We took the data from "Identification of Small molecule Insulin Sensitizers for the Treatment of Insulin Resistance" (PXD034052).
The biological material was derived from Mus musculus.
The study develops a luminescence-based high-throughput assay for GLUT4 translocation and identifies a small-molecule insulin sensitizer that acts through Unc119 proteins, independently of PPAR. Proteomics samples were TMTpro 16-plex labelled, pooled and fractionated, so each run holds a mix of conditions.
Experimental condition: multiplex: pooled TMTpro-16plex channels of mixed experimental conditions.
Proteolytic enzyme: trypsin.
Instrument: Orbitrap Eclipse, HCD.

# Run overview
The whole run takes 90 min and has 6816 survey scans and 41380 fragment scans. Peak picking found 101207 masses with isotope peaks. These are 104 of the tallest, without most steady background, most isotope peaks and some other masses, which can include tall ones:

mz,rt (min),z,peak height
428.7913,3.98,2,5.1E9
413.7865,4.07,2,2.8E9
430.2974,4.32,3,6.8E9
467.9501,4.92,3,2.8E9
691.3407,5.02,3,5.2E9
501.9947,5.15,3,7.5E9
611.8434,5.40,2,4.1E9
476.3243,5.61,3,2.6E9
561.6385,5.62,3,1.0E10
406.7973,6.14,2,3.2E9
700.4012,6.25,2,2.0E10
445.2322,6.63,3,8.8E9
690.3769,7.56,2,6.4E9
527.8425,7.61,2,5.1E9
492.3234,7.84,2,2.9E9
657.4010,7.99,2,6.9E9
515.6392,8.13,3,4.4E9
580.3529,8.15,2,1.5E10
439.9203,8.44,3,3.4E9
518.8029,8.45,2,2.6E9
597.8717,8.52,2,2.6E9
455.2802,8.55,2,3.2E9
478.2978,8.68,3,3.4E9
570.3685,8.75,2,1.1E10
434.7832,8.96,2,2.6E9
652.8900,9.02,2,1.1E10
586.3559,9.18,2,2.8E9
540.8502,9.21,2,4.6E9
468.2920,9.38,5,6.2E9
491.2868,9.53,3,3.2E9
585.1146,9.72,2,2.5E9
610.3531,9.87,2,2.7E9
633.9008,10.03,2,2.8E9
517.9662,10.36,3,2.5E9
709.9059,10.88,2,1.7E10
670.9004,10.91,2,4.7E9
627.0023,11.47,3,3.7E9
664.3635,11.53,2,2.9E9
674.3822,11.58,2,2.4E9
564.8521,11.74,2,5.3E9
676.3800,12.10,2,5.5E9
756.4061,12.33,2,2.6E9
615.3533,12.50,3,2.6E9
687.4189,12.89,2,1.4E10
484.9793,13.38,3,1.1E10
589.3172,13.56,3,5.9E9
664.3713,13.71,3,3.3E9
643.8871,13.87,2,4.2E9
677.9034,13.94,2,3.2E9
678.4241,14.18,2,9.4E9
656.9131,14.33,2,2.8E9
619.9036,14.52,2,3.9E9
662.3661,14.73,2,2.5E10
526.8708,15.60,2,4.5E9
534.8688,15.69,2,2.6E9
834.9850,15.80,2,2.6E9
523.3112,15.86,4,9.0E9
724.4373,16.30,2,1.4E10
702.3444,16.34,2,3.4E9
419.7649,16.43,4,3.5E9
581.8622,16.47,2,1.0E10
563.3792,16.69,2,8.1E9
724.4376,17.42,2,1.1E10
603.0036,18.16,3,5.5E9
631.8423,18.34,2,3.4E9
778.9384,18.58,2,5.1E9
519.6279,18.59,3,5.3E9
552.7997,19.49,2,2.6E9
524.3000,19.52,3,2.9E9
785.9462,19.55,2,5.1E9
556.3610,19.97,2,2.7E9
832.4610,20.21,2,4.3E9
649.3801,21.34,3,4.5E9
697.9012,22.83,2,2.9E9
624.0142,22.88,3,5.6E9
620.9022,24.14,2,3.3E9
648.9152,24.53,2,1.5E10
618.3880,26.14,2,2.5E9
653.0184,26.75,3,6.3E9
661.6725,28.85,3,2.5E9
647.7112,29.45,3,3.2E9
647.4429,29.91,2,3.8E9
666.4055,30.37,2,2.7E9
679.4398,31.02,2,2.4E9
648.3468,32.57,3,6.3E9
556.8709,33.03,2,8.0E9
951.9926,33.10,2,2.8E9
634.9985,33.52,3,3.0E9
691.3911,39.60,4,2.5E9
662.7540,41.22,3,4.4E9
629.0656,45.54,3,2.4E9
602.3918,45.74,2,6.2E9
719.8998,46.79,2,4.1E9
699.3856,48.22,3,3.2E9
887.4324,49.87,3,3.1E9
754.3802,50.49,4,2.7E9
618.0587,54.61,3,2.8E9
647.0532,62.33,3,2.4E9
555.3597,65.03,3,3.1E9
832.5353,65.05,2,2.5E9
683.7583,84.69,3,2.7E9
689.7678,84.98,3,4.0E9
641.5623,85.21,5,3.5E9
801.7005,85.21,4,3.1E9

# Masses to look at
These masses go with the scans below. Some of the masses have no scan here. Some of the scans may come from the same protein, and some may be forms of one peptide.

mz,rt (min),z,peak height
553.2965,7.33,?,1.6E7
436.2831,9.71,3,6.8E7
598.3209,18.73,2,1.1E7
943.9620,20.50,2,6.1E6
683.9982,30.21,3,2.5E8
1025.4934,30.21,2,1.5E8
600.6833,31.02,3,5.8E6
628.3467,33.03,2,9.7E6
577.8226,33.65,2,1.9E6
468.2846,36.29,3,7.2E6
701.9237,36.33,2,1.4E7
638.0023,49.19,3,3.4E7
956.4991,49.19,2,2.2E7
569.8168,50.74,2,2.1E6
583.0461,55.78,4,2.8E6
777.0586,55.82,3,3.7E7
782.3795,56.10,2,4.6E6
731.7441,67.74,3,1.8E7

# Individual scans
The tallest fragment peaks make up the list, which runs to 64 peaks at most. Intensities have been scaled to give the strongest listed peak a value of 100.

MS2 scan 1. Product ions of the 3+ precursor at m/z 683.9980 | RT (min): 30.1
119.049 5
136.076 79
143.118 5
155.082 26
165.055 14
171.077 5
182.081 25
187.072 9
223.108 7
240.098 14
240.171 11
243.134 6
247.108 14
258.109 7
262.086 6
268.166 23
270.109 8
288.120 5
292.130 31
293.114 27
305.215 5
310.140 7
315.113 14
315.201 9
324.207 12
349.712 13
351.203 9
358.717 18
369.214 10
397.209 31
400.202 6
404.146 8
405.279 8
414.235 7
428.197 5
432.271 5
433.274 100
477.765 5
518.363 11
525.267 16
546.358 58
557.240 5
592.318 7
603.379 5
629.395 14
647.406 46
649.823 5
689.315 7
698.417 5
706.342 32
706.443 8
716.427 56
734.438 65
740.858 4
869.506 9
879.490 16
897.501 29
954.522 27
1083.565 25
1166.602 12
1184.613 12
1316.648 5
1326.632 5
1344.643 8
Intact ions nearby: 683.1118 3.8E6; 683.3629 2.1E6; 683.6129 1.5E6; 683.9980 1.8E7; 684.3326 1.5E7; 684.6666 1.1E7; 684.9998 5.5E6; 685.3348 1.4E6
Plausible peptides:
  [TMTpro]-QITSYGETC[Carbamidomethyl]PGLEQY (near certain)
What each peak is:
136.08: imm Y
155.08: internal PG
182.08: y1
187.07: internal GE
240.10: internal EQ-H2O
243.13: internal LE
258.11: internal EQ
262.09: internal TC[Carbamidomethyl]
268.17: internal PGL
270.11: internal GET-H2O
288.12: internal GET
292.13: y2-H2O
293.11: y2-NH3
305.22: intact tag
310.14: y2
315.11: internal C[Carbamidomethyl]PG
397.21: internal PGLE
405.28: a1
428.20: internal C[Carbamidomethyl]PGL
433.27: b1
518.36: a2
525.27: internal PGLEQ
546.36: b2
629.40: b3-H2O
647.41: b3
689.32: y6-NH3
706.34: y6
706.44: a4
716.43: b4-H2O
734.44: b4
869.51: a5
879.49: b5-H2O
897.50: b5
954.52: b6
1083.57: b7
1166.60: b8-H2O
1184.61: b8
1316.65: a9
1326.63: b9-H2O
1344.64: b9

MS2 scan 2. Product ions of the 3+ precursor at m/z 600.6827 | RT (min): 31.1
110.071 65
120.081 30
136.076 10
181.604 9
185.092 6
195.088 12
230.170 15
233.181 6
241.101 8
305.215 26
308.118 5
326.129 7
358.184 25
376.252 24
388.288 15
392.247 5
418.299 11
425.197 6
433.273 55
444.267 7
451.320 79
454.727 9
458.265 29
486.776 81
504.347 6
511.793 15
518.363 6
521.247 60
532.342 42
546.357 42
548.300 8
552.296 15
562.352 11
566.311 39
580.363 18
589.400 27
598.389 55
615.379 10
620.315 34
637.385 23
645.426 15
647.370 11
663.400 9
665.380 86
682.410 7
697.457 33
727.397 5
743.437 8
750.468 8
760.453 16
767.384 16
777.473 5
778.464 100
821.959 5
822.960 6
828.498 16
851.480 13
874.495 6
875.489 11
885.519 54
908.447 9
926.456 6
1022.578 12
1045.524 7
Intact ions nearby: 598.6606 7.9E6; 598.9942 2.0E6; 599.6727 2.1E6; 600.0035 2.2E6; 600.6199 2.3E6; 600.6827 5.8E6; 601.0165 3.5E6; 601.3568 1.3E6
Plausible peptides:
  [TMTpro]-SSSVLHGMVFK[TMTpro] (near certain)
What each peak is:
110.07: imm H
120.08: imm F
195.09: internal HG
305.22: intact tag
326.13: internal HGM
392.25: b1
425.20: internal HGMV
451.32: y1
458.27: b6²⁺
486.78: b7²⁺
511.79: y6²⁺
548.30: b3-H2O
552.30: b8²⁺
566.31: b3
598.39: y2
637.39: a4
647.37: b4-H2O
665.38: b4
697.46: y3
750.47: a5
760.45: b5-H2O
778.46: b5
828.50: y4
885.52: y5
1022.58: y6

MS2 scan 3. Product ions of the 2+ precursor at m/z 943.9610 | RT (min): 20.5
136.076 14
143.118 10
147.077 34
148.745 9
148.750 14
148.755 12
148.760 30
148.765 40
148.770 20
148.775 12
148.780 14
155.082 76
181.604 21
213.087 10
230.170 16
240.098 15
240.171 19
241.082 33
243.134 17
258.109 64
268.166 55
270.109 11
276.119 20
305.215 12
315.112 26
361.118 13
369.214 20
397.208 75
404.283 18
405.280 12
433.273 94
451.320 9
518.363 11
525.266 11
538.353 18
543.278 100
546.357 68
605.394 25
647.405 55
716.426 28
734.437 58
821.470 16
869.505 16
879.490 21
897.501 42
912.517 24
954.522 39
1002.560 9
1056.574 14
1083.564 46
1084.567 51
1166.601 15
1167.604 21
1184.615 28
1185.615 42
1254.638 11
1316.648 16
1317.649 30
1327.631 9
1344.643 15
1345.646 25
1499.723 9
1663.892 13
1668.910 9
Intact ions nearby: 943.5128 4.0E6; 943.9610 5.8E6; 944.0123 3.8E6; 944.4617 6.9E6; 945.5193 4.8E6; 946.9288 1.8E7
Compared with scan 1, the neutral mass is about 163.06 Da lighter. The peaks in common include scan 1's b2, b3, b4, b5, b6, b7, b8 and b9. Moved by the same mass: scan 1's y2 to 147.08 (y1 here), y6 to 543.28 (y5 here).
Plausible peptides:
  [TMTpro]-QITSYGETC[Carbamidomethyl]PGLEQ (near certain)
What each peak is:
136.08: imm Y
147.08: y1
155.08: internal PG
243.13: internal LE
258.11: y2-H2O
268.17: internal PGL
276.12: y2
305.22: intact tag
315.11: internal C[Carbamidomethyl]PG
397.21: internal PGLE
405.28: a1
433.27: b1
518.36: a2
525.27: y5-H2O
543.28: y5
546.36: b2
647.41: b3
716.43: b4-H2O
734.44: b4
869.51: a5
879.49: b5-H2O
897.50: b5
954.52: b6
1083.56: b7
1084.57: b7 M+1
1166.60: b8-H2O
1167.60: b8-H2O M+1
1184.62: b8
1316.65: a9
1344.64: b9

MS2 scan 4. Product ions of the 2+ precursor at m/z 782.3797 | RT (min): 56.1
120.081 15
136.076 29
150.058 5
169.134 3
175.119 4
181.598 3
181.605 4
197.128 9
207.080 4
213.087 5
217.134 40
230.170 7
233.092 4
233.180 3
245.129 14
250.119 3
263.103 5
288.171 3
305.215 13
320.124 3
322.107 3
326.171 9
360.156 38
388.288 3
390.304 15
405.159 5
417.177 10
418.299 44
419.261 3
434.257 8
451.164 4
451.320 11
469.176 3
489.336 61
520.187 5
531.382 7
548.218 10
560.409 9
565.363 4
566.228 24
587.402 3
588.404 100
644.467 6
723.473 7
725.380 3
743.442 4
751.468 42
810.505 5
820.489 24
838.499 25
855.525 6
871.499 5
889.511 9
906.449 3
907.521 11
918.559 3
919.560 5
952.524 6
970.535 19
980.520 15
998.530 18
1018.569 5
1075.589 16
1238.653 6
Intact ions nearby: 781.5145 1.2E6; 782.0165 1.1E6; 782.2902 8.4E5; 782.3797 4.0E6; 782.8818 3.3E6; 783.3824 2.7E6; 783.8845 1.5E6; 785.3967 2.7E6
Plausible peptides:
  [TMTpro]-IAVYSC[Carbamidomethyl]PFDGM (near certain)
What each peak is:
120.08: imm F
136.08: imm Y
150.06: y1
207.08: y2
217.13: internal PF-CO
245.13: internal PF
263.10: internal FD
305.22: intact tag
320.12: internal FDG
322.11: y3
360.16: internal PFD
390.30: a1
405.16: internal C[Carbamidomethyl]PF
417.18: internal PFDG
418.30: b1
451.16: y4-H2O
469.18: y4
489.34: b2
520.19: internal C[Carbamidomethyl]PFD
548.22: y5-H2O
560.41: a3
566.23: y5
588.40: b3
723.47: a4
751.47: b4
810.51: a5
820.49: b5-H2O
838.50: b5
970.54: a6
980.52: b6-H2O
998.53: b6

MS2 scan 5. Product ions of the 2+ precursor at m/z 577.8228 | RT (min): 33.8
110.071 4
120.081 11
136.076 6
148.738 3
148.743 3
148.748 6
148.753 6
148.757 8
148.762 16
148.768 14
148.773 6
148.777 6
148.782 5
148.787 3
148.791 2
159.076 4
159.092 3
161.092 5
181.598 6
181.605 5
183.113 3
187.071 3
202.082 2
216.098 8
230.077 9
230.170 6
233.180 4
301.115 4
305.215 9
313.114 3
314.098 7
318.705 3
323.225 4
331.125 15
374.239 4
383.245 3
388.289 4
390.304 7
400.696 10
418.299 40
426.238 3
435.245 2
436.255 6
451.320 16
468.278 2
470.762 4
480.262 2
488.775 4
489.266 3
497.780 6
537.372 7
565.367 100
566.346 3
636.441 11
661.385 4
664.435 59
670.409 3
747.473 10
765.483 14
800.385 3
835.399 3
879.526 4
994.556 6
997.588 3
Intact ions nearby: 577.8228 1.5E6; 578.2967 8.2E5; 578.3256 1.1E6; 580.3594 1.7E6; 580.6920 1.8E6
Plausible peptides:
  [TMTpro]-LFVTNDAA (near certain)
What each peak is:
120.08: imm F
159.08: internal DA-CO
161.09: y2
187.07: internal DA
202.08: internal ND-CO
216.10: internal TN
230.08: internal ND
301.12: internal NDA
305.22: intact tag
313.11: internal TND-H2O
331.13: internal TND
390.30: a1
418.30: b1
537.37: a2
565.37: b2
636.44: a3
664.44: b3
747.47: b4-H2O
765.48: b4
879.53: b5
994.56: b6

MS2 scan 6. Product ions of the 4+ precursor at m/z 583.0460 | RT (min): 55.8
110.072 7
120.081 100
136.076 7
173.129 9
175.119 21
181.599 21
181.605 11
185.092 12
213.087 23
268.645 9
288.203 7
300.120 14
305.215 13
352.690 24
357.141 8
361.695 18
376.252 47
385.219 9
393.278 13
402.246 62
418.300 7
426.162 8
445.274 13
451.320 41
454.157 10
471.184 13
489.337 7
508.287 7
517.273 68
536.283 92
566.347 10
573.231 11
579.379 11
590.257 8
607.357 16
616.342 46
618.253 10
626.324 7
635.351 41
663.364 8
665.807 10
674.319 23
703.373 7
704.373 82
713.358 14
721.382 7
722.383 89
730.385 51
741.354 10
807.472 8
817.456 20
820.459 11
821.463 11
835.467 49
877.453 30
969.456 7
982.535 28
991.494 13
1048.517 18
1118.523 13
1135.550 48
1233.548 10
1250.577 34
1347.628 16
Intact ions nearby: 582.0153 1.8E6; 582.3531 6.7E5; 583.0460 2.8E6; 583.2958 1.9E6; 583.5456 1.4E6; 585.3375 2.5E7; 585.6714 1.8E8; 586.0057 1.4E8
Plausible peptides:
  [TMTpro]-AC[Carbamidomethyl]VSIFPDSGNFNVDNIR (near certain)
What each peak is:
120.08: imm F
175.12: y1
185.09: internal PD-CO
213.09: internal PD
288.20: y2
300.12: internal PDS
305.22: intact tag
357.14: internal PDSG
376.25: b1
385.22: y3-NH3
402.25: y3
471.18: internal PDSGN
508.29: a2
517.27: y4
536.28: b2
607.36: a3
616.34: y5
618.25: internal PDSGNF
635.35: b3
665.81: y12-NH3²⁺
674.32: y12²⁺
704.37: b4-H2O
713.36: y6-NH3
722.38: b4
730.39: y6
807.47: a5
817.46: b5-H2O
835.47: b5
877.45: y7
982.54: b6
991.49: y8
1048.52: y9
1118.52: y10-NH3
1135.55: y10
1233.55: y11-NH3
1250.58: y11
1347.63: y12

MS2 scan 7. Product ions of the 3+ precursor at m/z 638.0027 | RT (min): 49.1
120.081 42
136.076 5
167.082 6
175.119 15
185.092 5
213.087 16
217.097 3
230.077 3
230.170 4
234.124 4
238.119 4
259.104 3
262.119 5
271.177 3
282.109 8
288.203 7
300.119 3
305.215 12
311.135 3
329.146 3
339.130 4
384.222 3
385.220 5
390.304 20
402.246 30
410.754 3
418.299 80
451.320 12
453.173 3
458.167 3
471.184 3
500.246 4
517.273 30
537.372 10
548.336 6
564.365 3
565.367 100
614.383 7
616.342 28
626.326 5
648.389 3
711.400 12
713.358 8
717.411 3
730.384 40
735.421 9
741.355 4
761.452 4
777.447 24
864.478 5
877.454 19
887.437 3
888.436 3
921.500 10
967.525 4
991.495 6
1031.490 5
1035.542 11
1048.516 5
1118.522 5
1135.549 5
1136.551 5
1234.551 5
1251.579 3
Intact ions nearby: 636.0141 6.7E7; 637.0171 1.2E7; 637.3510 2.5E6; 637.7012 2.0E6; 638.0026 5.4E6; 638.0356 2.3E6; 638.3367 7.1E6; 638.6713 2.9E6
Against scan 6, this peptide measures about 417.17 Da lighter. Recurring here: scan 6's y3, y4, y5, y6, y7, y8, y9 and y10. Moved by the same mass: scan 6's b5 to 418.30 (b1 here), b6 to 565.37 (b2 here).
Plausible peptides:
  [TMTpro]-IFPDSGNFNVDNIR (near certain)
What each peak is:
120.08: imm F
175.12: y1
185.09: internal PD-CO
213.09: internal PD
230.08: internal DN
234.12: internal NF-CO
259.10: internal SGN
262.12: internal NF
271.18: y2-NH3
282.11: internal PDS-H2O
288.20: y2
300.12: internal PDS
305.22: intact tag
329.15: internal NVD
385.22: y3-NH3
390.30: a1
402.25: y3
418.30: b1
471.18: internal PDSGN
500.25: y4-NH3
517.27: y4
537.37: a2
565.37: b2
616.34: y5
713.36: y6-NH3
730.38: y6
777.45: b4
864.48: b5
877.45: y7
921.50: b6
991.50: y8
1031.49: y9-NH3
1035.54: b7
1048.52: y9
1118.52: y10-NH3
1135.55: y10
1136.55: y10 M+1

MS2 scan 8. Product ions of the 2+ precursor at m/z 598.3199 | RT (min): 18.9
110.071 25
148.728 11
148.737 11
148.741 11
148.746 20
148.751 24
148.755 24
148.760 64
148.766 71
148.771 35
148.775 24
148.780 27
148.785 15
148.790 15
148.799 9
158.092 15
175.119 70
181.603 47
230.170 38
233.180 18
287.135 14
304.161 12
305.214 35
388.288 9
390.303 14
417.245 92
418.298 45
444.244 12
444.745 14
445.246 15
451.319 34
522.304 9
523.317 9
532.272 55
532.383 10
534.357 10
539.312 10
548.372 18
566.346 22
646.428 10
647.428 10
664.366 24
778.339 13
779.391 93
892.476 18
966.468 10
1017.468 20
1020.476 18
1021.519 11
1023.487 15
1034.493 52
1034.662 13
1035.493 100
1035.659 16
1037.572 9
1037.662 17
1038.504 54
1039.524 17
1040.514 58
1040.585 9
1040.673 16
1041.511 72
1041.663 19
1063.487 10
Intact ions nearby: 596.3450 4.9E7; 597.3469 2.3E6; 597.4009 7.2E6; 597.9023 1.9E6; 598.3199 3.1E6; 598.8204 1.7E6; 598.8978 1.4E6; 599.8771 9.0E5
Plausible peptides:
  [TMTpro]-LMDDIER (very likely)
What each peak is:
158.09: y1-NH3
175.12: y1
287.14: y2-NH3
304.16: y2
305.21: intact tag
390.30: a1
417.25: y3
418.30: b1
532.27: y4
664.37: b3
778.34: y6
779.39: b4
892.48: b5
1021.52: b6

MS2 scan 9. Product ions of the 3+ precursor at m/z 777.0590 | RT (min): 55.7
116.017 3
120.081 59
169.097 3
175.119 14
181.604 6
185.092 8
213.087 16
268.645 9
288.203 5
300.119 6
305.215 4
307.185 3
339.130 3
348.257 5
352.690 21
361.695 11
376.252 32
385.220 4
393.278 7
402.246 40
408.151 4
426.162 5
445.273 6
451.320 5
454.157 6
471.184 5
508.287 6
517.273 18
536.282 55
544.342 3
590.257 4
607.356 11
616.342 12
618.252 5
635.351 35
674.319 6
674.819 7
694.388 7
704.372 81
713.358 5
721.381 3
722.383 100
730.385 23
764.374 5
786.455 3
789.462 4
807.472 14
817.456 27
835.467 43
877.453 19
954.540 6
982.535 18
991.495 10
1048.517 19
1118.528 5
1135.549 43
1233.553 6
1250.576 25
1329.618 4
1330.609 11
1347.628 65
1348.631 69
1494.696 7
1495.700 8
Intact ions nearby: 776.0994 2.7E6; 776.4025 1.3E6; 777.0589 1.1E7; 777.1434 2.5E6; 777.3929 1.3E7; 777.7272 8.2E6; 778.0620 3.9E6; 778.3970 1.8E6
The same neutral mass as scan 6, at another charge and at about the same time. Recurring here: that scan's y6, y7, y8, y9, y10, y11, y12 and y12²⁺.
Plausible peptides:
  [TMTpro]-AC[Carbamidomethyl]VSIFPDSGNFNVDNIR (near certain)
What each peak is:
120.08: imm F
175.12: y1
185.09: internal PD-CO
213.09: internal PD
288.20: y2
300.12: internal PDS
305.22: intact tag
348.26: a1
376.25: b1
385.22: y3-NH3
402.25: y3
471.18: internal PDSGN
508.29: a2
517.27: y4
536.28: b2
607.36: a3
616.34: y5
618.25: internal PDSGNF
635.35: b3
674.32: y12²⁺
674.82: y12²⁺ M+1
694.39: a4
704.37: b4-H2O
713.36: y6-NH3
722.38: b4
730.39: y6
807.47: a5
817.46: b5-H2O
835.47: b5
877.45: y7
954.54: a6
982.54: b6
991.50: y8
1048.52: y9
1118.53: y10-NH3
1135.55: y10
1233.55: y11-NH3
1250.58: y11
1329.62: y12-H2O
1330.61: y12-NH3
1347.63: y12
1348.63: y12 M+1
1494.70: y13
1495.70: y13 M+1

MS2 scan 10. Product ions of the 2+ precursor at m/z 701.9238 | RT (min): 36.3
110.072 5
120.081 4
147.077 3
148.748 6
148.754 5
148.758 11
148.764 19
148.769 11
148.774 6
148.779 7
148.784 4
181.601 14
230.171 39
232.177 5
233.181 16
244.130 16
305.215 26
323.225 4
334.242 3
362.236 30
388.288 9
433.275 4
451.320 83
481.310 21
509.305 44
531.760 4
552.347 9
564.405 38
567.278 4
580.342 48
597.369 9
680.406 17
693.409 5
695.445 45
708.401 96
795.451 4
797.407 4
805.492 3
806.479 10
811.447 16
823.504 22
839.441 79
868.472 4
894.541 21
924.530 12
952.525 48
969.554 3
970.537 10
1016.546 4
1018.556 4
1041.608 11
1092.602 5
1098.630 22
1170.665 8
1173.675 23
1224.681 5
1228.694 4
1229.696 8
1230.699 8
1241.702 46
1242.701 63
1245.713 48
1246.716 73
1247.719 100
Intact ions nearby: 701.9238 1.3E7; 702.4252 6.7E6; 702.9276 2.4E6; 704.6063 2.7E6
Plausible peptides:
  [TMTpro]-GFAQMLK[TMTpro] (near certain)
What each peak is:
120.08: imm F
305.22: intact tag
334.24: a1
362.24: b1
451.32: y1
481.31: a2
509.31: b2
552.35: a3
564.41: y2
580.34: b3
680.41: a4
693.41: p-NH3²⁺
695.45: y3
708.40: b4
805.49: y4-H2O
806.48: y4-NH3
811.45: a5
823.50: y4
839.44: b5
894.54: y5
924.53: a6
952.53: b6
1041.61: y6

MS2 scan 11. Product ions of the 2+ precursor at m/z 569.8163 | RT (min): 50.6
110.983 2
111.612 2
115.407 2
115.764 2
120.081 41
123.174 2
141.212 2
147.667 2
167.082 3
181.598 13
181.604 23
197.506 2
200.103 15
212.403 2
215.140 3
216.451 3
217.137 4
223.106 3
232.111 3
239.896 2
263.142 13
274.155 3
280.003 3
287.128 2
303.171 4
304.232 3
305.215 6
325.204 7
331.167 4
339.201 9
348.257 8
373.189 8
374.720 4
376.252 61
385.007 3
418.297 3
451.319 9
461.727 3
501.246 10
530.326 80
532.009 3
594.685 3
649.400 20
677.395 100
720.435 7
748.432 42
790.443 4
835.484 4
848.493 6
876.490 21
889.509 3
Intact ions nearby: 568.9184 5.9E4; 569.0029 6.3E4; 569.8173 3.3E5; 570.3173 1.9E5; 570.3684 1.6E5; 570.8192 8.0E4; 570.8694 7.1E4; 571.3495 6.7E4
Plausible peptides:
  [TMTpro]-APGFAQML (very likely)
What each peak is:
120.08: imm F
200.10: internal AQ
263.14: y2
305.22: intact tag
348.26: a1
373.19: y3-H2O
376.25: b1
501.25: internal PGFAQ
530.33: b3
649.40: a4
677.40: b4
720.44: a5
748.43: b5
848.49: a6
876.49: b6

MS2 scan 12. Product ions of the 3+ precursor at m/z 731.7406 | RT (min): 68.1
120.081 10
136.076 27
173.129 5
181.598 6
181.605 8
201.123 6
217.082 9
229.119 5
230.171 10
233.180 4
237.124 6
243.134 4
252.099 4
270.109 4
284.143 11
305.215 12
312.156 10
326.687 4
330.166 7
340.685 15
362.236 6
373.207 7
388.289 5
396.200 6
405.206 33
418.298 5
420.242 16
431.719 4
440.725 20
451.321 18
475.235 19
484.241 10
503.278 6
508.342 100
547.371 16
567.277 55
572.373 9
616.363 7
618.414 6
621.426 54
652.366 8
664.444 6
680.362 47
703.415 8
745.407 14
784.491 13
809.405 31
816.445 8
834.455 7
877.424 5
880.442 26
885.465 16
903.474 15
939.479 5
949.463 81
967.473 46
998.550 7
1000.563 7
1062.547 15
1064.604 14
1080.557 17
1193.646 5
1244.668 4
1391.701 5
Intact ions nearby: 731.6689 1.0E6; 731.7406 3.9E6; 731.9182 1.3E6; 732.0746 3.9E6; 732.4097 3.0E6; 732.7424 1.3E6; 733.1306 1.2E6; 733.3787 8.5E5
Plausible peptides:
  [TMTpro]-DM[Oxidation]LEASILDTYLGK[TMTpro] (near certain)
What each peak is:
136.08: imm Y
173.13: internal SI-CO
201.12: internal SI
217.08: internal DT
229.12: internal LD
243.13: internal LE
305.22: intact tag
312.16: internal LDT-H2O
330.17: internal LDT
420.24: b1
451.32: y1
503.28: b2-CH4SO
508.34: y2
567.28: b2
616.36: b3-CH4SO
621.43: y3
652.37: a3
680.36: b3
745.41: b4-CH4SO
784.49: y4
809.41: b4
816.45: b5-CH4SO
880.44: b5
903.47: b6-CH4SO
939.48: a6
949.46: b6-H2O
967.47: b6
1000.56: y6
1062.55: b7-H2O
1080.56: b7
1193.65: b8
1244.67: b9-CH4SO
1391.70: b10-H2O

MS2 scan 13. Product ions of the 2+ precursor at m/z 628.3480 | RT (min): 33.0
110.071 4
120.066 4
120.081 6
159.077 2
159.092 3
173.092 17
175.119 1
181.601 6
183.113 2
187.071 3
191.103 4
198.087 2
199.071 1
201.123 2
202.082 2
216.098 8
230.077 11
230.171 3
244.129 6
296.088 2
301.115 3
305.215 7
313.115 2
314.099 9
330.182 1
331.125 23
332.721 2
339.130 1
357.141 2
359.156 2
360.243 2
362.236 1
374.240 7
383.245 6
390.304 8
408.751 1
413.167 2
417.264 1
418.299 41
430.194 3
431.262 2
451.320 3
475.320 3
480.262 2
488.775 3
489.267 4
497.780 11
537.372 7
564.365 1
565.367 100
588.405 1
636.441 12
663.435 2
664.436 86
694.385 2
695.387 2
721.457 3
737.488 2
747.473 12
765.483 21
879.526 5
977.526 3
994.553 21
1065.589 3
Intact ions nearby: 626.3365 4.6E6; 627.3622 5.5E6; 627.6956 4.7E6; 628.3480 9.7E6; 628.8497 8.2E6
Against scan 5, the neutral mass is about 101.05 Da heavier. Recurring here: scan 5's b1, b2, b3, b4, b5 and b6.
Plausible peptides:
  [TMTpro]-LFVTNDAAT (near certain)
What each peak is:
120.07: y1
120.08: imm F
159.08: internal DA-CO
173.09: y2-H2O
183.11: internal VT-H2O
187.07: internal DA
191.10: y2
198.09: internal TN-H2O
201.12: internal VT
202.08: internal ND-CO
216.10: internal TN
230.08: internal ND
244.13: y3-H2O
301.12: internal NDA
305.22: intact tag
313.12: internal TND-H2O
331.13: internal TND
359.16: y4-H2O
390.30: a1
418.30: b1
430.19: internal VTND
537.37: a2
565.37: b2
636.44: a3
664.44: b3
737.49: a4
747.47: b4-H2O
765.48: b4
879.53: b5
977.53: b6-NH3
994.55: b6
1065.59: b7

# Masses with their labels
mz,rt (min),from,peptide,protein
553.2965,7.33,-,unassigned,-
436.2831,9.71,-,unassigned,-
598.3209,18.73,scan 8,[TMTpro]-LMDDIER,Cct8 (or a close relative)
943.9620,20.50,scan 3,[TMTpro]-QITSYGETC[Carbamidomethyl]PGLEQ,Cct8
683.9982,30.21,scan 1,[TMTpro]-QITSYGETC[Carbamidomethyl]PGLEQY,Cct8
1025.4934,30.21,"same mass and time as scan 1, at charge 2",[TMTpro]-QITSYGETC[Carbamidomethyl]PGLEQY,Cct8
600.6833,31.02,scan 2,[TMTpro]-SSSVLHGMVFK[TMTpro],Cct8
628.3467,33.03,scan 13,[TMTpro]-LFVTNDAAT,Cct8
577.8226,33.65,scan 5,[TMTpro]-LFVTNDAA,Cct8
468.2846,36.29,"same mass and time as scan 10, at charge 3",[TMTpro]-GFAQMLK[TMTpro],Cct8
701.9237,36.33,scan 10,[TMTpro]-GFAQMLK[TMTpro],Cct8
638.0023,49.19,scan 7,[TMTpro]-IFPDSGNFNVDNIR,Cct8
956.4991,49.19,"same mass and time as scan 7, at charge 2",[TMTpro]-IFPDSGNFNVDNIR,Cct8
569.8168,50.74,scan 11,[TMTpro]-APGFAQML,Cct8
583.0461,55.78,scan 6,[TMTpro]-AC[Carbamidomethyl]VSIFPDSGNFNVDNIR,Cct8
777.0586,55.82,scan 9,[TMTpro]-AC[Carbamidomethyl]VSIFPDSGNFNVDNIR,Cct8
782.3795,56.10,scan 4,[TMTpro]-IAVYSC[Carbamidomethyl]PFDGM,Cct8
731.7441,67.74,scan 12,[TMTpro]-DM[Oxidation]LEASILDTYLGK[TMTpro],Cct8

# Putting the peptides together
- Scans 1, 2, 3, 4, 5, 6, 7, 8, 9, 10, 11, 12 and 13: 12 peptides of T-complex protein 1 subunit theta (Cct8, P42932). These scans cover residues 8-16, 63-71, 186-203, 214-224, 239-249, 384-390, 422-436 and 491-504 of its 548 residues. 1 of the peptides could also come from a close relative.